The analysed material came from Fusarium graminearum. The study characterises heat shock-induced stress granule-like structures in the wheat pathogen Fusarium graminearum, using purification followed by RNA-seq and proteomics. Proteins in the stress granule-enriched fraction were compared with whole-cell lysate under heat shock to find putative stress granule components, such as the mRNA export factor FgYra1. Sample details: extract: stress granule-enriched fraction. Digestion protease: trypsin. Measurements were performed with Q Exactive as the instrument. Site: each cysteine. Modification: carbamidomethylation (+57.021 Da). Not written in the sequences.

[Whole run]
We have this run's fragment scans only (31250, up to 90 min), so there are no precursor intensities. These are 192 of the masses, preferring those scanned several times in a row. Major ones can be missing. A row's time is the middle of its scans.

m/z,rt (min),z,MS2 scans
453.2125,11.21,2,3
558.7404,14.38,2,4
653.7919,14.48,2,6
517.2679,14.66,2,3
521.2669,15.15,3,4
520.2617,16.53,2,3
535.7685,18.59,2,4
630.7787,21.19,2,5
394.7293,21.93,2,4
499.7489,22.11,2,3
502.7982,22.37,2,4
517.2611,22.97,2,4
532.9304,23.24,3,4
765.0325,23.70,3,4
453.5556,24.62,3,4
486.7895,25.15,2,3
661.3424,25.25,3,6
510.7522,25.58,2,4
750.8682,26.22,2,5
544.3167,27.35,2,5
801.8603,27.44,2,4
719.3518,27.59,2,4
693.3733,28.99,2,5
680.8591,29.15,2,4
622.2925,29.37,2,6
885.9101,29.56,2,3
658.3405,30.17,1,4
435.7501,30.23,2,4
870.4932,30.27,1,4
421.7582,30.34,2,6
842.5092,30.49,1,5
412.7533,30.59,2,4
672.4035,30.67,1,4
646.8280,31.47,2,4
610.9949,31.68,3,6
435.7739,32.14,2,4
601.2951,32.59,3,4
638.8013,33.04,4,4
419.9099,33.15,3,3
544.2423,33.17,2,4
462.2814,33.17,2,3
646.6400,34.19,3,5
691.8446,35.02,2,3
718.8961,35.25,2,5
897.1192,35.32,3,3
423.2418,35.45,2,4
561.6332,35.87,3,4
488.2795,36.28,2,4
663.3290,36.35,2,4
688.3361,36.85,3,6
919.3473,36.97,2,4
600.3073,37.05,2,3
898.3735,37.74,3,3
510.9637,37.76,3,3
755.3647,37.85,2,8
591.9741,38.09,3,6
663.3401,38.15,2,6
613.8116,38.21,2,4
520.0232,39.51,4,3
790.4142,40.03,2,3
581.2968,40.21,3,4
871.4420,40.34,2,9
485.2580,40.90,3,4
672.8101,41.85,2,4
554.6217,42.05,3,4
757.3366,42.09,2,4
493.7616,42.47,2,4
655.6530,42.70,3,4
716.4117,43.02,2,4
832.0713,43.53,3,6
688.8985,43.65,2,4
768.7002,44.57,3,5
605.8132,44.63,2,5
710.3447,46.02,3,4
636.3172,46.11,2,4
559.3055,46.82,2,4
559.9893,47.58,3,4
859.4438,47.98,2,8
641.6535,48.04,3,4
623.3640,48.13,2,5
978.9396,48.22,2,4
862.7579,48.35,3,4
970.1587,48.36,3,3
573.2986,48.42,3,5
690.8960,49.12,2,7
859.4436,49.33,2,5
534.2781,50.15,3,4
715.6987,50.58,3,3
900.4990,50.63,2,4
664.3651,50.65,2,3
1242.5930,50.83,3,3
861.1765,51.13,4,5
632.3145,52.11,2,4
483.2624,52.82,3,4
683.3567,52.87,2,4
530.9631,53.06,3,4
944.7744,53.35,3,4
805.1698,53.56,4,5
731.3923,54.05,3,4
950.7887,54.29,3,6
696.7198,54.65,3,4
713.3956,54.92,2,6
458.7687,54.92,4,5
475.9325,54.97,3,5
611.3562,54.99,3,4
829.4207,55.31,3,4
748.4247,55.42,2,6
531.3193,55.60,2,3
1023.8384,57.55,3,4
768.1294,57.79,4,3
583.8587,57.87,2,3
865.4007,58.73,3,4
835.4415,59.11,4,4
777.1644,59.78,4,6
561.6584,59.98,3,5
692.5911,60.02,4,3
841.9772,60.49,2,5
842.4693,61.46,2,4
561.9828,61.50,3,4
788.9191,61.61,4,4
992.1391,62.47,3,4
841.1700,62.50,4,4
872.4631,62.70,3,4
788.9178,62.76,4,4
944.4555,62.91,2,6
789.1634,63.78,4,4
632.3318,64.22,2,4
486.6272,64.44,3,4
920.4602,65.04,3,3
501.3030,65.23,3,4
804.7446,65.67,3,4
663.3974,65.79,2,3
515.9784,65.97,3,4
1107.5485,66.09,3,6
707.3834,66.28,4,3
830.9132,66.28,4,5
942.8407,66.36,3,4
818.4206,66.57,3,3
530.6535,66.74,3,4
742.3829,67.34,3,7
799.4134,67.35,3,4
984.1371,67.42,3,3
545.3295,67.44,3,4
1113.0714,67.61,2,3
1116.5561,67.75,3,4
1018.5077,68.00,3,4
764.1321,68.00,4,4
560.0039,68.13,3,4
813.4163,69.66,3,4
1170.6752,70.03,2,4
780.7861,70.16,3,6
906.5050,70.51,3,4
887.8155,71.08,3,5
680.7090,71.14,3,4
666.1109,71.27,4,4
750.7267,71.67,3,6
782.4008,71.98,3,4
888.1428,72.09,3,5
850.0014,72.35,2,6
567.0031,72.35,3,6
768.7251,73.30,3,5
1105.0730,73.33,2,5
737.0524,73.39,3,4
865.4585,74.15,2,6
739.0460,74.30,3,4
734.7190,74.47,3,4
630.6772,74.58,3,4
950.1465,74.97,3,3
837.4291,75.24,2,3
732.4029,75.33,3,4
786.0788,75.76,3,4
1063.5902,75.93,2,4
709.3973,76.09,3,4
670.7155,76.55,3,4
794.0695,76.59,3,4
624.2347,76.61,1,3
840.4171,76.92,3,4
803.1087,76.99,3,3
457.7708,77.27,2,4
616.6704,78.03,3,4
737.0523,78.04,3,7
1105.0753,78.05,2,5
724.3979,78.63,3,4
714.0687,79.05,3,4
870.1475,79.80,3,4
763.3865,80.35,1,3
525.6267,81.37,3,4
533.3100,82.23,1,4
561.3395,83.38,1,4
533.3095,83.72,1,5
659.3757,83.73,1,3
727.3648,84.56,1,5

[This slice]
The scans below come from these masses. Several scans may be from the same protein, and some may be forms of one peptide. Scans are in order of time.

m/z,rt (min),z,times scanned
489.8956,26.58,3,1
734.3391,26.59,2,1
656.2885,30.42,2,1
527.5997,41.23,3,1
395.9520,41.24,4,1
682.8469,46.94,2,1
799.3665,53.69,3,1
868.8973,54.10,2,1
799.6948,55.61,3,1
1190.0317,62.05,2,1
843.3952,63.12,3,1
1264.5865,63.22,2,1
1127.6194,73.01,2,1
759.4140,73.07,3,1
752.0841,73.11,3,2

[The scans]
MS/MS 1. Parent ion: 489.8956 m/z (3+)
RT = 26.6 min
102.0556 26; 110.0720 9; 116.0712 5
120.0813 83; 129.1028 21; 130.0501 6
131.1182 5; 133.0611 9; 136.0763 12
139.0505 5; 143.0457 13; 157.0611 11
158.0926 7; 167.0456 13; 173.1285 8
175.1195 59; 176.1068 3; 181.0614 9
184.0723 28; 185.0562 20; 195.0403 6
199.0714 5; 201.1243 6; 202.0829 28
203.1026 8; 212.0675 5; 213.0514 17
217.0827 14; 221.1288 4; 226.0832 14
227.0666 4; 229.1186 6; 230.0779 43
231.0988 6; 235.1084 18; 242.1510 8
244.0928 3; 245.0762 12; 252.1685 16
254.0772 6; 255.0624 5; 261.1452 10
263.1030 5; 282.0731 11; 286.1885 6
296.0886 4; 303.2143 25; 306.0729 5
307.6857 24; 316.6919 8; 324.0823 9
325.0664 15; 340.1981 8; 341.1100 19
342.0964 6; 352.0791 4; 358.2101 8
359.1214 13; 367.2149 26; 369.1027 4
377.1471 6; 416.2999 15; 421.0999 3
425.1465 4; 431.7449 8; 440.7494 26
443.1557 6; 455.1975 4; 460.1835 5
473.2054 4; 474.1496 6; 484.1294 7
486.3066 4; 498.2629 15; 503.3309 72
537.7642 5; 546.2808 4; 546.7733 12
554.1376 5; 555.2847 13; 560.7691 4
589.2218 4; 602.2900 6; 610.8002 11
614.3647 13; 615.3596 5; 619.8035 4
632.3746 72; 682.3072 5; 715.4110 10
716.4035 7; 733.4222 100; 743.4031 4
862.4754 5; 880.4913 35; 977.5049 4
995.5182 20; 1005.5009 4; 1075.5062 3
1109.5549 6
Ranked matches:
* NDENDFTESIKR 99%
From: Kynurenine formamidase (FUG_LOCUS122243, A0A2H3HJ53, Gibberella zeae)
What each peak is: 175.1195 [y1] | 303.2143 [y2] | 416.2999 [y3] | 503.3309 [y4] | 252.1685 [y4²⁺] | 632.3746 [y5] | 316.6919 [y5²⁺] | 733.4222 [y6] | 367.2149 [y6²⁺] | 880.4913 [y7] | 440.7494 [y7²⁺] | 995.5182 [y8] | 498.2629 [y8²⁺] | 1109.5549 [y9] | 555.2847 [y9²⁺] | 619.8035 [y10²⁺] | 230.0779 [b2] | 359.1214 [b3] | 158.0926 [y1-NH3] | 286.1885 [y2-NH3] | 486.3066 [y4-NH3] | 614.3647 [y5-H2O] | 307.6857 [y5-H2O²⁺] | 715.4110 [y6-H2O] | 358.2101 [y6-H2O²⁺] | 862.4754 [y7-H2O] | 431.7449 [y7-H2O²⁺] | 977.5049 [y8-H2O] | 546.2808 [y9-H2O²⁺] | 546.7733 [y9-NH3²⁺] | 610.8002 [y10-H2O²⁺] | 212.0675 [b2-H2O] | 213.0514 [b2-NH3] | 341.1100 [b3-H2O] | 342.0964 [b3-NH3] | 202.0829 [a2] | 173.1285 [int. SI-CO] | 199.0714 [int. ES-H2O] | 201.1243 [int. SI] | 203.1026 [int. TE-CO] | 217.0827 [int. ES] | 226.0832 [int. EN-H2O] | 227.0666 [int. DE-H2O] | 231.0988 [int. TE] | 235.1084 [int. DF-CO] | 244.0928 [int. EN] | 245.0762 [int. DE] | 263.1030 [int. DF] | 377.1471 [int. NDF] | 474.1496 [int. DEND] | 102.0556 [Imm-E] | 120.0813 [Imm-F]

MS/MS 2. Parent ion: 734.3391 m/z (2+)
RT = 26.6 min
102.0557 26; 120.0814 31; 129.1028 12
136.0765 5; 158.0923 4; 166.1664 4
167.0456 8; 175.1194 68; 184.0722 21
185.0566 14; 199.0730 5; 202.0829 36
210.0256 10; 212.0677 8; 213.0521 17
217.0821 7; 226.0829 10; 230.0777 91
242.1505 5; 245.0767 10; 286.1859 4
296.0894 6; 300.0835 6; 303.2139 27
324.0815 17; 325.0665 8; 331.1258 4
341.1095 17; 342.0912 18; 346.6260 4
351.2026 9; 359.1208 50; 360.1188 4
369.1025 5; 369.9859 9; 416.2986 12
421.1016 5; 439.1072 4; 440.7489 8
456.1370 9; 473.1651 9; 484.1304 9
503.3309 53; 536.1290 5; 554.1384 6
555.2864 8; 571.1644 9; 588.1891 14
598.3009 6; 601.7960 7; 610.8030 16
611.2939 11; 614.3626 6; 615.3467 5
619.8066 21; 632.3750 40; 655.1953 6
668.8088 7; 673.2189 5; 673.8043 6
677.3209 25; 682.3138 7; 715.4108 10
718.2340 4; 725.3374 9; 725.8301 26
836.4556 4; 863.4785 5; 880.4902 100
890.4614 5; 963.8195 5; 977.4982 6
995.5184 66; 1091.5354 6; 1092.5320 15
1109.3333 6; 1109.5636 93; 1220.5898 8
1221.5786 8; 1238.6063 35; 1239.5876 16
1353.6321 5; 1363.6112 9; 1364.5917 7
The same neutral mass as scan 1, at another charge and at about the same time. Shared peaks include scan 1's y4, y5, y7, y7²⁺, y8, y9, y9²⁺ and y10²⁺.
Ranked matches:
* NDENDFTESIKR 99%
From: Kynurenine formamidase (FUG_LOCUS122243, A0A2H3HJ53, Gibberella zeae)
What each peak is: 175.1194 [y1] | 303.2139 [y2] | 416.2986 [y3] | 503.3309 [y4] | 632.3750 [y5] | 880.4902 [y7] | 440.7489 [y7²⁺] | 995.5184 [y8] | 1109.5636 [y9] | 555.2864 [y9²⁺] | 1238.6063 [y10] | 619.8066 [y10²⁺] | 1353.6321 [y11] | 677.3209 [y11²⁺] | 230.0777 [b2] | 359.1208 [b3] | 473.1651 [b4] | 588.1891 [b5] | 158.0923 [y1-NH3] | 286.1859 [y2-NH3] | 614.3626 [y5-H2O] | 615.3467 [y5-NH3] | 715.4108 [y6-H2O] | 1092.5320 [y9-NH3] | 1220.5898 [y10-H2O] | 1221.5786 [y10-NH3] | 610.8030 [y10-H2O²⁺] | 611.2939 [y10-NH3²⁺] | 668.8088 [y11-NH3²⁺] | 212.0677 [b2-H2O] | 213.0521 [b2-NH3] | 341.1095 [b3-H2O] | 342.0912 [b3-NH3] | 456.1370 [b4-NH3] | 571.1644 [b5-NH3] | 718.2340 [b6-NH3] | 202.0829 [a2] | 331.1258 [a3] | 725.3374 [parent-H2O²⁺] | 725.8301 [parent-NH3²⁺] | 199.0730 [int. ES-H2O] | 217.0821 [int. ES] | 245.0767 [int. DE] | 102.0557 [Imm-E] | 120.0814 [Imm-F]

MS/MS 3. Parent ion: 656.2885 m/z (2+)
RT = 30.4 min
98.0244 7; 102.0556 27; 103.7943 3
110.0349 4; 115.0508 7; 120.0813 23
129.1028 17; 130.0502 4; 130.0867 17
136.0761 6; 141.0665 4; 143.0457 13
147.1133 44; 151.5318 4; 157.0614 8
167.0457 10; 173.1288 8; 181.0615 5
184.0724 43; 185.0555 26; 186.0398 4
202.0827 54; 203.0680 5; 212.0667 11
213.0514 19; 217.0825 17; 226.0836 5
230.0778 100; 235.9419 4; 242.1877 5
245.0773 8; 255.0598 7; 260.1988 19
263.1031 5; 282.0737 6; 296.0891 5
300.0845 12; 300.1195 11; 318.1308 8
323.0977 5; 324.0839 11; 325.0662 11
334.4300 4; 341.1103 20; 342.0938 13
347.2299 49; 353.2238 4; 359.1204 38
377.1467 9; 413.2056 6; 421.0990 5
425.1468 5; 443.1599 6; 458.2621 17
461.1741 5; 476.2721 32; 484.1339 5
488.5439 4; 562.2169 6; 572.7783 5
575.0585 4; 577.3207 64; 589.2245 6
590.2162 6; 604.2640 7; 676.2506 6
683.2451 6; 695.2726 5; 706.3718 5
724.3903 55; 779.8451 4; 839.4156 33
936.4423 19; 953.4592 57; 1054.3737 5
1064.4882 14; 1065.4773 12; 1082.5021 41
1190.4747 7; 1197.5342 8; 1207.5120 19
Relative to scan 2, this peptide measures about 156.10 Da lighter. The peaks in common include scan 2's b2 and b3. Moved by the same mass: that scan's y2 to 147.1133 (y1 here), y3 to 260.1988 (y2 here), y4 to 347.2299 (y3 here), y5 to 476.2721 (y4 here), y7 to 724.3903 (y6 here).
Ranked matches:
* NDENDFTESIK 99%
From: Kynurenine formamidase (FUG_LOCUS122243, A0A2H3HJ53, Gibberella zeae)
What each peak is: 147.1133 [y1] | 260.1988 [y2] | 347.2299 [y3] | 476.2721 [y4] | 577.3207 [y5] | 724.3903 [y6] | 839.4156 [y7] | 953.4592 [y8] | 1082.5021 [y9] | 1197.5342 [y10] | 230.0778 [b2] | 359.1204 [b3] | 129.1028 [y1-H2O] | 130.0867 [y1-NH3] | 242.1877 [y2-H2O] | 458.2621 [y4-H2O] | 936.4423 [y8-NH3] | 1064.4882 [y9-H2O] | 1065.4773 [y9-NH3] | 212.0667 [b2-H2O] | 213.0514 [b2-NH3] | 341.1103 [b3-H2O] | 342.0938 [b3-NH3] | 202.0827 [a2] | 217.0825 [int. ES] | 245.0773 [int. DE] | 263.1031 [int. DF] | 300.1195 [int. TES-H2O] | 318.1308 [int. TES] | 377.1467 [int. NDF] | 102.0556 [Imm-E] | 120.0813 [Imm-F]

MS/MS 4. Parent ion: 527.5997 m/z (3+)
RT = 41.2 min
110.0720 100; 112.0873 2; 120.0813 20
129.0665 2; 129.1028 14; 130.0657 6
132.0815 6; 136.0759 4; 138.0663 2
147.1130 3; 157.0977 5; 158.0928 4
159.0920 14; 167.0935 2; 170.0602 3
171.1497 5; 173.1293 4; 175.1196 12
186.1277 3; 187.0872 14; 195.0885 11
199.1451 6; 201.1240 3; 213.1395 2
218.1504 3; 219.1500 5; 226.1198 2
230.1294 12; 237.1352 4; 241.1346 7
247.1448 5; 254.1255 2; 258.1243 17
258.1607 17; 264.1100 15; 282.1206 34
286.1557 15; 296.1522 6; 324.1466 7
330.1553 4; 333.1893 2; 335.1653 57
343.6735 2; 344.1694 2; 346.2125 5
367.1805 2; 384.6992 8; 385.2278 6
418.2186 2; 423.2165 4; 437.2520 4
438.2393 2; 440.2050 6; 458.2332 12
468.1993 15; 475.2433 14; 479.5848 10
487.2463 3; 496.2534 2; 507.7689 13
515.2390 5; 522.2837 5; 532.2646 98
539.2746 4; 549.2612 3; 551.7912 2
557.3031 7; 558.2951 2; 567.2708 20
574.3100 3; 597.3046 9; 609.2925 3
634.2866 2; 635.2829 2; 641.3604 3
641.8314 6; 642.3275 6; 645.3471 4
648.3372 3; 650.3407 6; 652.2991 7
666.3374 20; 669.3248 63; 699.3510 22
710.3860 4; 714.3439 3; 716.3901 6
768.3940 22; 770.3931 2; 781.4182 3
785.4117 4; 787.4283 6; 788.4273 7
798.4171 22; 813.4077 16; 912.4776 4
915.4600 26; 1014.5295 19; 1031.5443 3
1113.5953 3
Ranked matches:
* SGHWVVFVHGGGWR 99%
From: Kynurenine formamidase (FUG_LOCUS122243, A0A2H3HJ53, Gibberella zeae)
What each peak is: 175.1196 [y1] | 418.2186 [y3] | 475.2433 [y4] | 532.2646 [y5] | 669.3248 [y6] | 335.1653 [y6²⁺] | 768.3940 [y7] | 384.6992 [y7²⁺] | 915.4600 [y8] | 458.2332 [y8²⁺] | 1014.5295 [y9] | 507.7689 [y9²⁺] | 1113.5953 [y10] | 557.3031 [y10²⁺] | 650.3407 [y11²⁺] | 479.5848 [y12³⁺] | 282.1206 [b3] | 468.1993 [b4] | 567.2708 [b5] | 666.3374 [b6] | 813.4077 [b7] | 912.4776 [b8] | 158.0928 [y1-NH3] | 344.1694 [y2-NH3] | 515.2390 [y5-NH3] | 258.1243 [y5-NH3²⁺] | 652.2991 [y6-NH3] | 641.8314 [y11-NH3²⁺] | 264.1100 [b3-H2O] | 549.2612 [b5-H2O] | 254.1255 [a3] | 440.2050 [a4] | 539.2746 [a5] | 785.4117 [a7] | 167.0935 [int. GH-CO] | 171.1497 [int. VV-CO] | 195.0885 [int. GH] | 199.1451 [int. VV] | 219.1500 [int. VF-CO] | 237.1352 [int. VH] | 247.1448 [int. VF] | 258.1607 [int. WV-CO] | 286.1557 [int. WV] | 296.1522 [int. HW-CO] | 324.1466 [int. HW] | 346.2125 [int. VVF] | 385.2278 [int. WVV] | 423.2165 [int. HWV] | 522.2837 [int. HWVV] | 110.0720 [Imm-H] | 112.0873 [Imm-R-NH3] | 120.0813 [Imm-F] | 159.0920 [Imm-W] | 642.3275 [y11-NH3²⁺ iso1]
Further peaks fit a co-eluting peptide: GAAEMGADVAITYASR, charge 3, m/z 528.25; its peaks: 129.0665 [b2] | 333.1893 [y3] | 496.2534 [y4] | 597.3046 [y5] | 710.3860 [y6] | 781.4182 [y7]

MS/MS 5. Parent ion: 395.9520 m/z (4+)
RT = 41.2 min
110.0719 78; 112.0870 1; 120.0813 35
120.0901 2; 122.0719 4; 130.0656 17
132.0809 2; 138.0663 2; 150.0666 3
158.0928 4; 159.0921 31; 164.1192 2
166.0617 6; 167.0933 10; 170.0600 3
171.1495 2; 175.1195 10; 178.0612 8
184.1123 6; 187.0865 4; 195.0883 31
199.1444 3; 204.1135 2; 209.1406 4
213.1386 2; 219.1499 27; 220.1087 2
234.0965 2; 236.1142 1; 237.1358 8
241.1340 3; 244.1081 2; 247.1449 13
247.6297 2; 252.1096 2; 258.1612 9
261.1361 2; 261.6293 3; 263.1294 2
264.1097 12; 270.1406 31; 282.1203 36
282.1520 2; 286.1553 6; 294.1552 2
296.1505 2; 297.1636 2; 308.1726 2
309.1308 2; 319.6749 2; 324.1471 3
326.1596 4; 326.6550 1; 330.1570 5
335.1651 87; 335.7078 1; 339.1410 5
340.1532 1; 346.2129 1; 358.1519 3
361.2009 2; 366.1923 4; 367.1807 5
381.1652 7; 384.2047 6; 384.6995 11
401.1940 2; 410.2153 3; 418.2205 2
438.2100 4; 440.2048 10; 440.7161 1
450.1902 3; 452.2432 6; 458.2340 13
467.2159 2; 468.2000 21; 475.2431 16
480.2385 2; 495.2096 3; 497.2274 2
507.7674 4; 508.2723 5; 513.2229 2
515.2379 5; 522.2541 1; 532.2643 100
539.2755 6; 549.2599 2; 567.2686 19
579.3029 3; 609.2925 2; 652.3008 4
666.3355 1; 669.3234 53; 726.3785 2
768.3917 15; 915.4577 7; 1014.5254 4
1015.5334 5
The same neutral mass as scan 4, at another charge and at about the same time. The peaks in common include that scan's y6, y6²⁺, y7, y7²⁺, y8, y8²⁺, y9 and y9²⁺.
Ranked matches:
* SGHWVVFVHGGGWR 99%
From: Kynurenine formamidase (FUG_LOCUS122243, A0A2H3HJ53, Gibberella zeae)
What each peak is: 175.1195 [y1] | 361.2009 [y2] | 418.2205 [y3] | 475.2431 [y4] | 532.2643 [y5] | 669.3234 [y6] | 335.1651 [y6²⁺] | 768.3917 [y7] | 384.6995 [y7²⁺] | 915.4577 [y8] | 458.2340 [y8²⁺] | 1014.5254 [y9] | 507.7674 [y9²⁺] | 282.1203 [b3] | 468.2000 [b4] | 567.2686 [b5] | 666.3355 [b6] | 158.0928 [y1-NH3] | 401.1940 [y3-NH3] | 515.2379 [y5-NH3] | 652.3008 [y6-NH3] | 326.6550 [y6-NH3²⁺] | 264.1097 [b3-H2O] | 450.1902 [b4-H2O] | 549.2599 [b5-H2O] | 440.2048 [a4] | 539.2755 [a5] | 167.0933 [int. GH-CO] | 171.1495 [int. VV-CO] | 195.0883 [int. GH] | 199.1444 [int. VV] | 209.1406 [int. VH-CO] | 219.1499 [int. VF-CO] | 237.1358 [int. VH] | 244.1081 [int. GW] | 247.1449 [int. VF] | 252.1096 [int. HGG] | 258.1612 [int. WV-CO] | 286.1553 [int. WV] | 294.1552 [int. VHG] | 296.1505 [int. HW-CO] | 309.1308 [int. HGGG] | 324.1471 [int. HW] | 346.2129 [int. VVF] | 358.1519 [int. GGGW] | 381.1652 [int. GHW] | 384.2047 [int. FVH] | 480.2385 [int. GHWV] | 110.0719 [Imm-H] | 112.0870 [Imm-R-NH3] | 120.0813 [Imm-F] | 159.0921 [Imm-W] | 508.2723 [y9²⁺ iso1]

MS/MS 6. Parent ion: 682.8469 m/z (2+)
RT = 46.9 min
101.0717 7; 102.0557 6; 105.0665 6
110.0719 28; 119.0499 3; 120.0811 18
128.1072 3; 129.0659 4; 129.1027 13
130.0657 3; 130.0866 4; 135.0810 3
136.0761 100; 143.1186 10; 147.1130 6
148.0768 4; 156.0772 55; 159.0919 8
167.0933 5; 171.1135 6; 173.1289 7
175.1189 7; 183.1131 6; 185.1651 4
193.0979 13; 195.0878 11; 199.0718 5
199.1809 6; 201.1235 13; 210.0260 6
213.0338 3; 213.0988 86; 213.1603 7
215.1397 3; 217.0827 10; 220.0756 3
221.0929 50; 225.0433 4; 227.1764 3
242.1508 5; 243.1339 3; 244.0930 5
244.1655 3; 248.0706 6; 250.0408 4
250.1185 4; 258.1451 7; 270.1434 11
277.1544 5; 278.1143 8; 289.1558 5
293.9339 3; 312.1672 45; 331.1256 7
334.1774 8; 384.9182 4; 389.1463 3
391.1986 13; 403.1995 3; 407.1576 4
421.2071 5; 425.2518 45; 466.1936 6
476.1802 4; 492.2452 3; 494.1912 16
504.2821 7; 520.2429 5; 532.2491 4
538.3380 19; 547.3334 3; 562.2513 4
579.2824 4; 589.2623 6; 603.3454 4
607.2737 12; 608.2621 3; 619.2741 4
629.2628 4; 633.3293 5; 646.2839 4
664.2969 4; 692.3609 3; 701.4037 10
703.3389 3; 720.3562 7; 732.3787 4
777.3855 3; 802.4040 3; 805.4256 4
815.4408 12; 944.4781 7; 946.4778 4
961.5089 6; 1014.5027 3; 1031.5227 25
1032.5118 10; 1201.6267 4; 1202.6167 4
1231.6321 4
Ranked matches:
* YGLSENYILVGH 99%
From: Kynurenine formamidase (FUG_LOCUS122243, A0A2H3HJ53, Gibberella zeae)
What each peak is: 156.0772 [y1] | 213.0988 [y2] | 312.1672 [y3] | 425.2518 [y4] | 538.3380 [y5] | 701.4037 [y6] | 815.4408 [y7] | 944.4781 [y8] | 1031.5227 [y9] | 1201.6267 [y11] | 221.0929 [b2] | 334.1774 [b3] | 421.2071 [b4] | 664.2969 [b6] | 195.0878 [y2-H2O] | 403.1995 [b4-H2O] | 646.2839 [b6-H2O] | 193.0979 [a2] | 143.1186 [int. GL-CO] | 171.1135 [int. GL] | 173.1289 [int. LS-CO] | 183.1131 [int. LS-H2O] | 185.1651 [int. LV-CO] | 199.0718 [int. SE-H2O] | 199.1809 [int. IL-CO] | 201.1235 [int. LS] | 213.1603 [int. LV] | 217.0827 [int. SE] | 227.1764 [int. IL] | 244.0930 [int. EN] | 250.1185 [int. NY-CO] | 258.1451 [int. GLS] | 277.1544 [int. YI] | 278.1143 [int. NY] | 331.1256 [int. SEN] | 389.1463 [int. ENY-H2O] | 391.1986 [int. NYI] | 407.1576 [int. ENY] | 494.1912 [int. SENY] | 504.2821 [int. NYIL] | 520.2429 [int. ENYI] | 102.0557 [Imm-E] | 110.0719 [Imm-H] | 136.0761 [Imm-Y]

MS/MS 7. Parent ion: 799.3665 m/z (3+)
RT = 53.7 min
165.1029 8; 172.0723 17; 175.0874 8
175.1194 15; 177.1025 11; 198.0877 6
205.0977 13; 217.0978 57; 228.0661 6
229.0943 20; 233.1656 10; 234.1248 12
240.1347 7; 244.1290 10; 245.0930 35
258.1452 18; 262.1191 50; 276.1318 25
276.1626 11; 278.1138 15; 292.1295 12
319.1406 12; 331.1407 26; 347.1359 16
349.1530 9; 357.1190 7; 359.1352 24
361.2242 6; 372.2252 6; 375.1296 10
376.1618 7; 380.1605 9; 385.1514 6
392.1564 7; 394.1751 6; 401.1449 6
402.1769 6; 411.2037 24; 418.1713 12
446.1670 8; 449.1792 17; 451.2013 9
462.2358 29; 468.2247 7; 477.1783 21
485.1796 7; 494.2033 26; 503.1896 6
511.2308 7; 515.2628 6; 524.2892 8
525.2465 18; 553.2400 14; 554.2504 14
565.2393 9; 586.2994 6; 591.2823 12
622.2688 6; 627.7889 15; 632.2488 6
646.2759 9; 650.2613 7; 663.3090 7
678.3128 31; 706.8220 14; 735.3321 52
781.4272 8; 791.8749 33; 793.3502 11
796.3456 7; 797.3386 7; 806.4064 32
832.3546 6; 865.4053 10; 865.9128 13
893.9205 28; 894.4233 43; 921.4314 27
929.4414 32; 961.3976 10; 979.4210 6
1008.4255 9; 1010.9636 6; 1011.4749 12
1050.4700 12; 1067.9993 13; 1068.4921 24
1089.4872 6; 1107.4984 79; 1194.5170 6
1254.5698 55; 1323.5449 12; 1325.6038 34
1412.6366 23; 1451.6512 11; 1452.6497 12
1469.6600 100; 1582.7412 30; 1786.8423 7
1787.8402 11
Ranked matches:
* FNGGYAGFIGSAFGEDKSEWEK 99%
From: Kynurenine formamidase (FUG_LOCUS122243, A0A2H3HJ53, Gibberella zeae)
What each peak is: 462.2358 [y3] | 591.2823 [y4] | 678.3128 [y5] | 806.4064 [y6] | 921.4314 [y7] | 1050.4700 [y8] | 1107.4984 [y9] | 554.2504 [y9²⁺] | 1254.5698 [y10] | 627.7889 [y10²⁺] | 1325.6038 [y11] | 663.3090 [y11²⁺] | 1412.6366 [y12] | 706.8220 [y12²⁺] | 1469.6600 [y13] | 735.3321 [y13²⁺] | 1582.7412 [y14] | 791.8749 [y14²⁺] | 865.4053 [y15²⁺] | 1786.8423 [y16] | 893.9205 [y16²⁺] | 929.4414 [y17²⁺] | 1010.9636 [y18²⁺] | 1067.9993 [y20²⁺] | 262.1191 [b2] | 319.1406 [b3] | 376.1618 [b4] | 258.1452 [y2-H2O] | 331.1407 [y5-NH3²⁺] | 1089.4872 [y9-H2O] | 1451.6512 [y13-H2O] | 1452.6497 [y13-NH3] | 245.0930 [b2-NH3] | 359.1352 [b4-NH3] | 650.2613 [b7-NH3] | 796.3456 [b8-H2O] | 797.3386 [b8-NH3] | 234.1248 [a2] | 172.0723 [int. NG] | 177.1025 [int. GF-CO] | 205.0977 [int. GF] | 229.0943 [int. NGG] | 244.1290 [int. DK] | 278.1138 [int. GGY] | 292.1295 [int. GYA] | 349.1530 [int. GGYA] | 392.1564 [int. NGGY] | 865.9128 [y15²⁺ iso1] | 894.4233 [y16²⁺ iso1] | 1068.4921 [y20²⁺ iso1] | 1787.8402 [y16 iso1]

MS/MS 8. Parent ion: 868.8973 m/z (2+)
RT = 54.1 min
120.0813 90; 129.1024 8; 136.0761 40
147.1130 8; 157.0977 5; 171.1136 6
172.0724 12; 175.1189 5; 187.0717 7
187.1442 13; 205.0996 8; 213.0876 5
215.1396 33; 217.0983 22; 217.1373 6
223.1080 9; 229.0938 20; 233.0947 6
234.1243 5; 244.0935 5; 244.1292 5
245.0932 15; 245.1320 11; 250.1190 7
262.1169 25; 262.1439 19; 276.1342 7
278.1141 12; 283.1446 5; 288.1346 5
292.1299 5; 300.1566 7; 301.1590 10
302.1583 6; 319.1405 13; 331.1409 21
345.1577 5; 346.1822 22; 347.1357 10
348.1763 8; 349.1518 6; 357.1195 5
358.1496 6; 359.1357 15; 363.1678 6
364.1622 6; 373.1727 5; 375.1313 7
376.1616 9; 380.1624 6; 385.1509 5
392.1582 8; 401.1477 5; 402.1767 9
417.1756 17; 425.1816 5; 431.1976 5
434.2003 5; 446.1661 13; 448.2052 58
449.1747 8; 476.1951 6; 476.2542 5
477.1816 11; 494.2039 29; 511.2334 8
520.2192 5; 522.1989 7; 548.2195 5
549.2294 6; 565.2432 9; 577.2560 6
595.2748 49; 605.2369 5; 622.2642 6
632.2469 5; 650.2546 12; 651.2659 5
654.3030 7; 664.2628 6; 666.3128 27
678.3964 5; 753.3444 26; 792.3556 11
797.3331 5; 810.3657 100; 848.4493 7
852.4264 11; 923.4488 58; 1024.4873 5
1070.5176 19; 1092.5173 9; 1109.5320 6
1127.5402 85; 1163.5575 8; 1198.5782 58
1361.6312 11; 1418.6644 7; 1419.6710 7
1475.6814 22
Relative to scan 7, this peptide measures about 659.30 Da lighter. The peaks in common include scan 7's b2, b3 and b4. Shifted by that mass: that scan's y6 to 147.1130 (y1 here), y9 to 448.2052 (y4 here), y10 to 595.2748 (y5 here), y11 to 666.3128 (y6 here), y12 to 753.3444 (y7 here).
Ranked matches:
* FNGGYAGFIGSAFGEDK 99%
From: Kynurenine formamidase (FUG_LOCUS122243, A0A2H3HJ53, Gibberella zeae)
What each peak is: 147.1130 [y1] | 262.1439 [y2] | 448.2052 [y4] | 595.2748 [y5] | 666.3128 [y6] | 753.3444 [y7] | 810.3657 [y8] | 923.4488 [y9] | 1070.5176 [y10] | 1127.5402 [y11] | 1198.5782 [y12] | 1361.6312 [y13] | 1418.6644 [y14] | 262.1169 [b2] | 319.1405 [b3] | 376.1616 [b4] | 129.1024 [y1-H2O] | 244.1292 [y2-H2O] | 373.1727 [y3-H2O] | 792.3556 [y8-H2O] | 1109.5320 [y11-H2O] | 245.0932 [b2-NH3] | 358.1496 [b4-H2O] | 359.1357 [b4-NH3] | 522.1989 [b5-NH3] | 650.2546 [b7-NH3] | 797.3331 [b8-NH3] | 234.1243 [a2] | 171.1136 [int. IG] | 172.0724 [int. NG] | 187.0717 [int. GE] | 205.0996 [int. GF] | 229.0938 [int. NGG] | 276.1342 [int. AGF] | 278.1141 [int. GGY] | 292.1299 [int. GYA] | 349.1518 [int. GGYA] | 363.1678 [int. GSAF] | 392.1582 [int. NGGY] | 120.0813 [Imm-F] | 136.0761 [Imm-Y] | 1419.6710 [y14 iso1]

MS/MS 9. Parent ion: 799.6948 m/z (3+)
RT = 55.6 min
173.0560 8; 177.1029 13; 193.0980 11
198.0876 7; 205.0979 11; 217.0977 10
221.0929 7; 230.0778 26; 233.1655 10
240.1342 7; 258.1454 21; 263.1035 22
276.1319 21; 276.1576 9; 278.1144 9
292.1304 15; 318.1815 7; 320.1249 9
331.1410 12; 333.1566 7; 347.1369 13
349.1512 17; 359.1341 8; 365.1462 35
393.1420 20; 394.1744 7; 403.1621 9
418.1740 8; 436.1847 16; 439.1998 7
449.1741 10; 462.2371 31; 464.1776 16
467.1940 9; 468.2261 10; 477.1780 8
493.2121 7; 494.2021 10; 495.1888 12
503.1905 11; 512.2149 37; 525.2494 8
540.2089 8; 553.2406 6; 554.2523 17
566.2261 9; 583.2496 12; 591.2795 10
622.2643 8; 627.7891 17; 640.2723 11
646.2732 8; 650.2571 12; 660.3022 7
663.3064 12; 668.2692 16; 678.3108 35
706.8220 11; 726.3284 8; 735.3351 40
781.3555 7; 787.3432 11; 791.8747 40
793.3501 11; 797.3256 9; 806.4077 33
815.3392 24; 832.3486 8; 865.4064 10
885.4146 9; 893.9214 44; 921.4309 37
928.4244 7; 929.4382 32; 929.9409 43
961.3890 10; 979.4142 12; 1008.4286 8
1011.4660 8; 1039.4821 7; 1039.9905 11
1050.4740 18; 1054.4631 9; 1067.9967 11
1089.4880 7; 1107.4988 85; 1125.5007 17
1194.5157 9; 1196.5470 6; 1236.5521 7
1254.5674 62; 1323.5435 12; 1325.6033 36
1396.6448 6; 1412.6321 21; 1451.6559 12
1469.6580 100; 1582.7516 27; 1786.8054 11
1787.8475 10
Against scan 7, the neutral mass is about 0.98 Da heavier. Shared peaks include that scan's y13, y13²⁺, y14, y14²⁺, y15²⁺, y16²⁺, y17²⁺ and y20²⁺. Shifted by that mass: scan 7's b2 to 263.1035, b3 to 320.1249.
Ranked matches:
* FN[+0.9840]GGYAGFIGSAFGEDKSEWEK 98%
From: Kynurenine formamidase (FUG_LOCUS122243, A0A2H3HJ53, Gibberella zeae)
What each peak is: 276.1576 [y2] | 462.2371 [y3] | 591.2795 [y4] | 678.3108 [y5] | 806.4077 [y6] | 921.4309 [y7] | 1050.4740 [y8] | 1107.4988 [y9] | 554.2523 [y9²⁺] | 1254.5674 [y10] | 627.7891 [y10²⁺] | 1325.6033 [y11] | 663.3064 [y11²⁺] | 1412.6321 [y12] | 706.8220 [y12²⁺] | 1469.6580 [y13] | 735.3351 [y13²⁺] | 1582.7516 [y14] | 791.8747 [y14²⁺] | 865.4064 [y15²⁺] | 893.9214 [y16²⁺] | 929.4382 [y17²⁺] | 1039.4821 [y19²⁺] | 1067.9967 [y20²⁺] | 1125.5007 [y21²⁺] | 263.1035 [b2] | 320.1249 [b3] | 540.2089 [b5] | 668.2692 [b7] | 815.3392 [b8] | 928.4244 [b9] | 258.1454 [y2-H2O] | 660.3022 [y5-H2O] | 1089.4880 [y9-H2O] | 1236.5521 [y10-H2O] | 1451.6559 [y13-H2O] | 726.3284 [y13-H2O²⁺] | 885.4146 [y16-NH3²⁺] | 359.1341 [b4-H2O] | 650.2571 [b7-H2O] | 797.3256 [b8-H2O] | 1054.4631 [b11-H2O] | 292.1304 [a3] | 512.2149 [a5] | 640.2723 [a7] | 787.3432 [a8] | 173.0560 [int. N[+0.9840]G] | 177.1029 [int. GF-CO] | 193.0980 [int. GY-CO] | 205.0979 [int. GF] | 221.0929 [int. GY] | 230.0778 [int. N[+0.9840]GG] | 278.1144 [int. GGY] | 318.1815 [int. GFI] | 349.1512 [int. GGYA] | 393.1420 [int. N[+0.9840]GGY] | 403.1621 [int. SEW] | 439.1998 [int. YAGF] | 929.9409 [y17²⁺ iso1] | 1039.9905 [y19²⁺ iso1]

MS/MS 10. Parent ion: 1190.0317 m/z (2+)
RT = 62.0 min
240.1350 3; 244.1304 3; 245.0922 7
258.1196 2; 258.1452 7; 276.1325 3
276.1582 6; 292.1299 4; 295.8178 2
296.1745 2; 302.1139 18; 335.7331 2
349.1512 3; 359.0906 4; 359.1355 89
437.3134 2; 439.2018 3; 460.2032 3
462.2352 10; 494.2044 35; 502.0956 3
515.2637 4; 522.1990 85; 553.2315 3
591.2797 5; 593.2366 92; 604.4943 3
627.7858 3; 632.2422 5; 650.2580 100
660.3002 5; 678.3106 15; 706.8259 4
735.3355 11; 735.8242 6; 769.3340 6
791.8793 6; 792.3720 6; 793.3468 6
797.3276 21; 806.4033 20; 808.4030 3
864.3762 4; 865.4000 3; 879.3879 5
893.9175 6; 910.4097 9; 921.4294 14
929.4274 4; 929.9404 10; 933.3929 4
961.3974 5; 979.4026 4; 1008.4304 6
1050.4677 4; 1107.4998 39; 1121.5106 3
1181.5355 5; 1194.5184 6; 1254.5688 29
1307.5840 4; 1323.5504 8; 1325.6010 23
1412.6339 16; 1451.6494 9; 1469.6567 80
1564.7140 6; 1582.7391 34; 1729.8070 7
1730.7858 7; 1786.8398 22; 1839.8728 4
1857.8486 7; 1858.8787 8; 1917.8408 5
Compared with scan 7, this peptide measures about 17.03 Da lighter. Recurring here: scan 7's y13, y13²⁺, y14, y14²⁺, y15²⁺, y16, y16²⁺ and y17²⁺. Moved by the same mass: that scan's b2 to 245.0922, b3 to 302.1139, b4 to 359.1355.
Ranked matches:
* FN[-17.0265]GGYAGFIGSAFGEDKSEWEK 75%
* other 25%
From: Kynurenine formamidase (FUG_LOCUS122243, A0A2H3HJ53, Gibberella zeae), if the peptide is right
What each peak is: 276.1582 [y2] | 462.2352 [y3] | 591.2797 [y4] | 678.3106 [y5] | 806.4033 [y6] | 921.4294 [y7] | 1050.4677 [y8] | 1107.4998 [y9] | 1254.5688 [y10] | 1325.6010 [y11] | 1412.6339 [y12] | 706.8259 [y12²⁺] | 1469.6567 [y13] | 735.3355 [y13²⁺] | 1582.7391 [y14] | 791.8793 [y14²⁺] | 1729.8070 [y15] | 865.4000 [y15²⁺] | 1786.8398 [y16] | 893.9175 [y16²⁺] | 1857.8486 [y17] | 929.4274 [y17²⁺] | 245.0922 [b2] | 302.1139 [b3] | 359.1355 [b4] | 522.1990 [b5] | 593.2366 [b6] | 650.2580 [b7] | 797.3276 [b8] | 910.4097 [b9] | 1917.8408 [b19] | 258.1452 [y2-H2O] | 660.3002 [y5-H2O] | 1307.5840 [y11-H2O] | 1451.6494 [y13-H2O] | 1564.7140 [y14-H2O] | 1839.8728 [y17-H2O] | 632.2422 [b7-H2O] | 494.2044 [a5] | 769.3340 [a8] | 244.1304 [int. DK] | 276.1325 [int. AGF] | 292.1299 [int. GYA] | 349.1512 [int. GGYA] | 439.2018 [int. YAGF] | 460.2032 [int. EDKS]

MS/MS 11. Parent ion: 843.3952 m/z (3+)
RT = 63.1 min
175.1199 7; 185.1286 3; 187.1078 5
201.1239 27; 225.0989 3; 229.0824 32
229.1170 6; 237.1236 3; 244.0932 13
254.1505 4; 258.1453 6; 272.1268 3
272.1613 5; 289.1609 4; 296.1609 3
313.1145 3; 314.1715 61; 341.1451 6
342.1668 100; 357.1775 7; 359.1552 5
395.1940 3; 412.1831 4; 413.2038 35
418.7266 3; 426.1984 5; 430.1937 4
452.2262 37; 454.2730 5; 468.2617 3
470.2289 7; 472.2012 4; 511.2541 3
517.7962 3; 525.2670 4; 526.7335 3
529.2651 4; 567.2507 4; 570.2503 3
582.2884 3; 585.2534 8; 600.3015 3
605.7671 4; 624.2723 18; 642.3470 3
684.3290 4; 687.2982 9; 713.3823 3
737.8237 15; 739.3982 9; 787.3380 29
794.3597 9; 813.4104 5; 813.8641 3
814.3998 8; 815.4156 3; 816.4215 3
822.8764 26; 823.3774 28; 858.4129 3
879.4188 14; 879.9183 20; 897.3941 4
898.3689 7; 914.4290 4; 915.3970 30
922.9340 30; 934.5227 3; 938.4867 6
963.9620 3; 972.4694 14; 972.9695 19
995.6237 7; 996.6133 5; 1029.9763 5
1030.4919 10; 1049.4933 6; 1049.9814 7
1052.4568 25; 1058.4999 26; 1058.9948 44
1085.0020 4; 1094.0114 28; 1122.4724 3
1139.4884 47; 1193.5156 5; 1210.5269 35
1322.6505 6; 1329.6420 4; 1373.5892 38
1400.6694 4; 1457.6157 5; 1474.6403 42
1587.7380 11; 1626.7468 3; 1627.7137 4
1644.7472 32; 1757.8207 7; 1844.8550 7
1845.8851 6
Ranked matches:
* [+42.0106]-ADIAGDVSLGLTYASHQYGDYNR 99%
From: Kynurenine formamidase (FUG_LOCUS122243, A0A2H3HJ53, Gibberella zeae)
What each peak is: 175.1199 [y1] | 289.1609 [y2] | 452.2262 [y3] | 567.2507 [y4] | 624.2723 [y5] | 787.3380 [y6] | 915.3970 [y7] | 1052.4568 [y8] | 526.7335 [y8²⁺] | 1139.4884 [y9] | 570.2503 [y9²⁺] | 1210.5269 [y10] | 605.7671 [y10²⁺] | 1373.5892 [y11] | 687.2982 [y11²⁺] | 1474.6403 [y12] | 737.8237 [y12²⁺] | 794.3597 [y13²⁺] | 1644.7472 [y14] | 822.8764 [y14²⁺] | 1757.8207 [y15] | 879.4188 [y15²⁺] | 1844.8550 [y16] | 922.9340 [y16²⁺] | 972.4694 [y17²⁺] | 1029.9763 [y18²⁺] | 1058.4999 [y19²⁺] | 1094.0114 [y20²⁺] | 229.0824 [b2] | 342.1668 [b3] | 413.2038 [b4] | 470.2289 [b5] | 585.2534 [b6] | 897.3941 [y7-H2O] | 898.3689 [y7-NH3] | 1122.4724 [y9-NH3] | 1457.6157 [y12-NH3] | 1626.7468 [y14-H2O] | 1627.7137 [y14-NH3] | 813.8641 [y14-H2O²⁺] | 914.4290 [y16-NH3²⁺] | 963.9620 [y17-NH3²⁺] | 1049.4933 [y19-H2O²⁺] | 1049.9814 [y19-NH3²⁺] | 1085.0020 [y20-H2O²⁺] | 395.1940 [b4-H2O] | 314.1715 [a3] | 185.1286 [int. IA] | 187.1078 [int. VS] | 201.1239 [int. SL] | 225.0989 [int. SH] | 229.1170 [int. DI] | 244.0932 [int. AGD] | 254.1505 [int. GLT-H2O] | 258.1453 [int. SLG] | 272.1268 [int. GDV] | 272.1613 [int. GLT] | 357.1775 [int. DIAG] | 359.1552 [int. GDVS] | 823.3774 [y14²⁺ iso1] | 879.9183 [y15²⁺ iso1] | 972.9695 [y17²⁺ iso1] | 1058.9948 [y19²⁺ iso1]

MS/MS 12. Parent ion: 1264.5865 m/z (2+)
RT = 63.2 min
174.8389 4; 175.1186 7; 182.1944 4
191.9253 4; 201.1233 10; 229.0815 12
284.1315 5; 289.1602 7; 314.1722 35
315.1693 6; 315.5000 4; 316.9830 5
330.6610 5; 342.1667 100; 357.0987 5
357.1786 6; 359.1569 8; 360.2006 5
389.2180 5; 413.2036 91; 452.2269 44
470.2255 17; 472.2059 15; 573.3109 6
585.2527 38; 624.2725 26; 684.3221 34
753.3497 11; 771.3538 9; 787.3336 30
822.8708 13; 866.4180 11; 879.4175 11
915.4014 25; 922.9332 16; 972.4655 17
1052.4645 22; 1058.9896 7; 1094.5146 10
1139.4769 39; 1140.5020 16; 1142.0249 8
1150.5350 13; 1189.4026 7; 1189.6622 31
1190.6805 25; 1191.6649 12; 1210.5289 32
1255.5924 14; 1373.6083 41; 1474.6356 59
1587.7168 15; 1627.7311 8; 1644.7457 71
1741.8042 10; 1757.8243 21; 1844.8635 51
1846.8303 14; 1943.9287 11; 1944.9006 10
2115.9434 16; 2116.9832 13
Same neutral mass as scan 11, in a different charge state and at about the same time. Recurring here: that scan's y12, y14, y14²⁺, y15, y15²⁺, y16, y16²⁺ and y17²⁺.
Ranked matches:
* [+42.0106]-ADIAGDVSLGLTYASHQYGDYNR 99%
From: Kynurenine formamidase (FUG_LOCUS122243, A0A2H3HJ53, Gibberella zeae)
What each peak is: 175.1186 [y1] | 289.1602 [y2] | 452.2269 [y3] | 624.2725 [y5] | 787.3336 [y6] | 915.4014 [y7] | 1052.4645 [y8] | 1139.4769 [y9] | 1210.5289 [y10] | 1373.6083 [y11] | 1474.6356 [y12] | 1587.7168 [y13] | 1644.7457 [y14] | 822.8708 [y14²⁺] | 1757.8243 [y15] | 879.4175 [y15²⁺] | 1844.8635 [y16] | 922.9332 [y16²⁺] | 1943.9287 [y17] | 972.4655 [y17²⁺] | 1150.5350 [y21²⁺] | 229.0815 [b2] | 342.1667 [b3] | 413.2036 [b4] | 470.2255 [b5] | 585.2527 [b6] | 684.3221 [b7] | 771.3538 [b8] | 1627.7311 [y14-NH3] | 1142.0249 [y21-NH3²⁺] | 753.3497 [b8-H2O] | 866.4180 [b9-H2O] | 1944.9006 [b19-NH3] | 314.1722 [a3] | 1255.5924 [parent-H2O²⁺] | 201.1233 [int. SL] | 357.1786 [int. DIAG] | 359.1569 [int. GDVS]

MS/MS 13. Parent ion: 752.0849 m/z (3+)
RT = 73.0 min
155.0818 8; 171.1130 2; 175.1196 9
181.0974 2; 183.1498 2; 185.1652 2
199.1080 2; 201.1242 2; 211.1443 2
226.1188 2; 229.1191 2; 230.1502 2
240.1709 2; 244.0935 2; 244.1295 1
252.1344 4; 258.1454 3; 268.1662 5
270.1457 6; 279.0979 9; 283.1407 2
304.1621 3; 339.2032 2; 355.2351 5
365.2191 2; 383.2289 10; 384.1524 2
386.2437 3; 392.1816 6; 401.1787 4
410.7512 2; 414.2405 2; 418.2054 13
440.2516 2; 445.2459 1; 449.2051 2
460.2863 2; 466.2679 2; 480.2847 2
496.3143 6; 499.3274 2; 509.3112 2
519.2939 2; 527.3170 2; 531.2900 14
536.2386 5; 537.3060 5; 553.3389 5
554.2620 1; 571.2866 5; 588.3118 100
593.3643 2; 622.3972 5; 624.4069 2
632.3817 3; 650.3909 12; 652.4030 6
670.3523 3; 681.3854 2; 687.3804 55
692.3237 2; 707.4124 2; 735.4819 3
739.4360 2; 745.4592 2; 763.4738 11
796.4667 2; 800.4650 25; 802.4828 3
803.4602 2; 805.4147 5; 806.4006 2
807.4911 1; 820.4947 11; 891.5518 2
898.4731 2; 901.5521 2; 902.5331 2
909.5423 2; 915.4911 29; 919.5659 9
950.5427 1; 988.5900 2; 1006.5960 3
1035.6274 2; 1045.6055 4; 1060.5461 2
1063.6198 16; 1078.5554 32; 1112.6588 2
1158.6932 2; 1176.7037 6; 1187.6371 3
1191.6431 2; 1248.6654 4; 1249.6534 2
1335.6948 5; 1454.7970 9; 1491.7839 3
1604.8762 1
Ranked matches:
* GPLPTAIIGVSGIYDLVGLNER 99%
From: Kynurenine formamidase (FUG_LOCUS122243, A0A2H3HJ53, Gibberella zeae)
What each peak is: 175.1196 [y1] | 304.1621 [y2] | 418.2054 [y3] | 531.2900 [y4] | 588.3118 [y5] | 687.3804 [y6] | 800.4650 [y7] | 915.4911 [y8] | 1078.5554 [y9] | 1191.6431 [y10] | 1248.6654 [y11] | 1335.6948 [y12] | 1491.7839 [y14] | 1604.8762 [y15] | 155.0818 [b2] | 268.1662 [b3] | 365.2191 [b4] | 466.2679 [b5] | 537.3060 [b6] | 650.3909 [b7] | 763.4738 [b8] | 820.4947 [b9] | 919.5659 [b10] | 1006.5960 [b11] | 1063.6198 [b12] | 1176.7037 [b13] | 1454.7970 [b15] | 401.1787 [y3-NH3] | 571.2866 [y5-NH3] | 670.3523 [y6-NH3] | 898.4731 [y8-NH3] | 1060.5461 [y9-H2O] | 519.2939 [b6-H2O] | 632.3817 [b7-H2O] | 745.4592 [b8-H2O] | 802.4828 [b9-H2O] | 901.5521 [b10-H2O] | 988.5900 [b11-H2O] | 1045.6055 [b12-H2O] | 1158.6932 [b13-H2O] | 240.1709 [a3] | 509.3112 [a6] | 622.3972 [a7] | 735.4819 [a8] | 1035.6274 [a12] | 171.1130 [int. IG] | 181.0974 [int. PT-H2O] | 183.1498 [int. PL-CO] | 199.1080 [int. PT] | 201.1242 [int. DL-CO] | 211.1443 [int. PL] | 226.1188 [int. GVS-H2O] | 229.1191 [int. DL] | 244.0935 [int. NE] | 244.1295 [int. GVS] | 252.1344 [int. PTA-H2O] | 258.1454 [int. SGI] | 270.1457 [int. PTA] | 279.0979 [int. YD] | 355.2351 [int. AIIG] | 383.2289 [int. LPTA] | 392.1816 [int. IYD] | 449.2051 [int. GIYD] | 480.2847 [int. PLPTA] | 496.3143 [int. PTAII] | 553.3389 [int. PTAIIG] | 593.3643 [int. PLPTAI]

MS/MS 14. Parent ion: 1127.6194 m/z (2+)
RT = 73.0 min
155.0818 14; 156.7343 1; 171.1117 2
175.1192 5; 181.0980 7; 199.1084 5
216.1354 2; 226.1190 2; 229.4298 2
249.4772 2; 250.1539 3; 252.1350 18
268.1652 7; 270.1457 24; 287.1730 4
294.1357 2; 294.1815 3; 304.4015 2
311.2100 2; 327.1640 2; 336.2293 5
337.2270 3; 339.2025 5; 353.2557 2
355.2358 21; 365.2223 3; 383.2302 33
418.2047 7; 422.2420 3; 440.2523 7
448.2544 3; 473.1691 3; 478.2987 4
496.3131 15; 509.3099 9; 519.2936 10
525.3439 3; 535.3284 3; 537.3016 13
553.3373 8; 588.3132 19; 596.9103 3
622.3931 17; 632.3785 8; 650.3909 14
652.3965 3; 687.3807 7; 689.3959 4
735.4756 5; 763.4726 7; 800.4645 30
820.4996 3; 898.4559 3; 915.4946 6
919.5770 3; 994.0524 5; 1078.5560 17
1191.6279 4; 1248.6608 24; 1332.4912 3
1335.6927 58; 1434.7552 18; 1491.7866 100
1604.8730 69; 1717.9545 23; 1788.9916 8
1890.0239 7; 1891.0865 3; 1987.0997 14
The same neutral mass as scan 13, at another charge and at about the same time. The peaks in common include that scan's y7, y8, y9, y10, y11, y12, y14 and y15.
Ranked matches:
* GPLPTAIIGVSGIYDLVGLNER 90%
From: Kynurenine formamidase (FUG_LOCUS122243, A0A2H3HJ53, Gibberella zeae)
What each peak is: 175.1192 [y1] | 418.2047 [y3] | 588.3132 [y5] | 687.3807 [y6] | 800.4645 [y7] | 915.4946 [y8] | 1078.5560 [y9] | 1191.6279 [y10] | 1248.6608 [y11] | 1335.6927 [y12] | 1434.7552 [y13] | 1491.7866 [y14] | 1604.8730 [y15] | 1717.9545 [y16] | 1788.9916 [y17] | 1890.0239 [y18] | 1987.0997 [y19] | 994.0524 [y19²⁺] | 155.0818 [b2] | 268.1652 [b3] | 365.2223 [b4] | 537.3016 [b6] | 650.3909 [b7] | 763.4726 [b8] | 820.4996 [b9] | 919.5770 [b10] | 898.4559 [y8-NH3] | 250.1539 [b3-H2O] | 448.2544 [b5-H2O] | 519.2936 [b6-H2O] | 632.3785 [b7-H2O] | 337.2270 [a4] | 509.3099 [a6] | 622.3931 [a7] | 735.4756 [a8] | 171.1117 [int. IG] | 181.0980 [int. PT-H2O] | 199.1084 [int. PT] | 252.1350 [int. PTA-H2O] | 270.1457 [int. PTA] | 355.2358 [int. AIIG] | 383.2302 [int. LPTA] | 496.3131 [int. PTAII] | 553.3373 [int. PTAIIG]

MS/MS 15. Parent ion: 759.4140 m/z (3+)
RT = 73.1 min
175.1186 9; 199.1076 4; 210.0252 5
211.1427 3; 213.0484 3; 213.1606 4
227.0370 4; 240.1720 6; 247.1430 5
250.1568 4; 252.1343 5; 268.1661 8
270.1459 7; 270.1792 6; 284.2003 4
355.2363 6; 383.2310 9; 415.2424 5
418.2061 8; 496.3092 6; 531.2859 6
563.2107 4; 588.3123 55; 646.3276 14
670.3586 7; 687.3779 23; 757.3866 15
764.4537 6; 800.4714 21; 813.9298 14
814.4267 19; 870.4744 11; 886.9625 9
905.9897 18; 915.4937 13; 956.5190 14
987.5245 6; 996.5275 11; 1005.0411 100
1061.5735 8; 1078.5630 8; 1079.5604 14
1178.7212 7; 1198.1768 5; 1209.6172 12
Ranked matches: no reliable match

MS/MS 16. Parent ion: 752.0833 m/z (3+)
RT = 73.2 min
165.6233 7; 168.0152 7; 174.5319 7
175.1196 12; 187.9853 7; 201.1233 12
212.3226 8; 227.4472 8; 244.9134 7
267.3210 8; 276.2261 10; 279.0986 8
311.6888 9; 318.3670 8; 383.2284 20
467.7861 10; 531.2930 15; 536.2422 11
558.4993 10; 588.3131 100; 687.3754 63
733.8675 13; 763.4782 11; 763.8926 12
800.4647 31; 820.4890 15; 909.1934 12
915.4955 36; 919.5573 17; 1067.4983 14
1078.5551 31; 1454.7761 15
The same neutral mass as scan 14, in a different charge state and at about the same time. Recurring here: that scan's b9, b10, y1, y5, y6, y7, y8 and y9.
Ranked matches:
* GPLPTAIIGVSGIYDLVGLNER 90%
From: Kynurenine formamidase (FUG_LOCUS122243, A0A2H3HJ53, Gibberella zeae)
What each peak is: 175.1196 [y1] | 531.2930 [y4] | 588.3131 [y5] | 687.3754 [y6] | 800.4647 [y7] | 915.4955 [y8] | 1078.5551 [y9] | 763.4782 [b8] | 820.4890 [b9] | 919.5573 [b10] | 1454.7761 [b15] | 279.0986 [int. YD] | 383.2284 [int. LPTA]

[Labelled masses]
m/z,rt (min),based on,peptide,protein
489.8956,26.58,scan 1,NDENDFTESIKR,Kynurenine formamidase (A0A2H3HJ53)
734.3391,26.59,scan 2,NDENDFTESIKR,Kynurenine formamidase (A0A2H3HJ53)
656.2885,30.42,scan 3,NDENDFTESIK,Kynurenine formamidase (A0A2H3HJ53)
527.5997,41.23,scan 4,SGHWVVFVHGGGWR,Kynurenine formamidase (A0A2H3HJ53)
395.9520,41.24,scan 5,SGHWVVFVHGGGWR,Kynurenine formamidase (A0A2H3HJ53)
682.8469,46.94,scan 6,YGLSENYILVGH,Kynurenine formamidase (A0A2H3HJ53)
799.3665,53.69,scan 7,FNGGYAGFIGSAFGEDKSEWEK,Kynurenine formamidase (A0A2H3HJ53)
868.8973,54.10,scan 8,FNGGYAGFIGSAFGEDK,Kynurenine formamidase (A0A2H3HJ53)
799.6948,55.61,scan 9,FN[+0.9840]GGYAGFIGSAFGEDKSEWEK,Kynurenine formamidase (A0A2H3HJ53)
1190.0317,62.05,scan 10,FN[-17.0265]GGYAGFIGSAFGEDKSEWEK (uncertain),"Kynurenine formamidase (A0A2H3HJ53), if the peptide is right"
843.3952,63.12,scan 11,[+42.0106]-ADIAGDVSLGLTYASHQYGDYNR,Kynurenine formamidase (A0A2H3HJ53)
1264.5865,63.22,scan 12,[+42.0106]-ADIAGDVSLGLTYASHQYGDYNR,Kynurenine formamidase (A0A2H3HJ53)
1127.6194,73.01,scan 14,GPLPTAIIGVSGIYDLVGLNER,Kynurenine formamidase (A0A2H3HJ53)
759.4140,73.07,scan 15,unlabelled,-
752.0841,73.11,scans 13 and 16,GPLPTAIIGVSGIYDLVGLNER,Kynurenine formamidase (A0A2H3HJ53)

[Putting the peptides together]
- Scans 1, 2, 3, 4, 5, 6, 7, 8, 9, 11, 12, 13, 14 and 16: 8 peptides of Kynurenine formamidase (FUG_LOCUS122243, A0A2H3HJ53, Gibberella zeae). These scans cover residues 2-24, 40-53, 57-68, 123-134 and 157-200 of its 284 residues. Scan 10 may belong here too.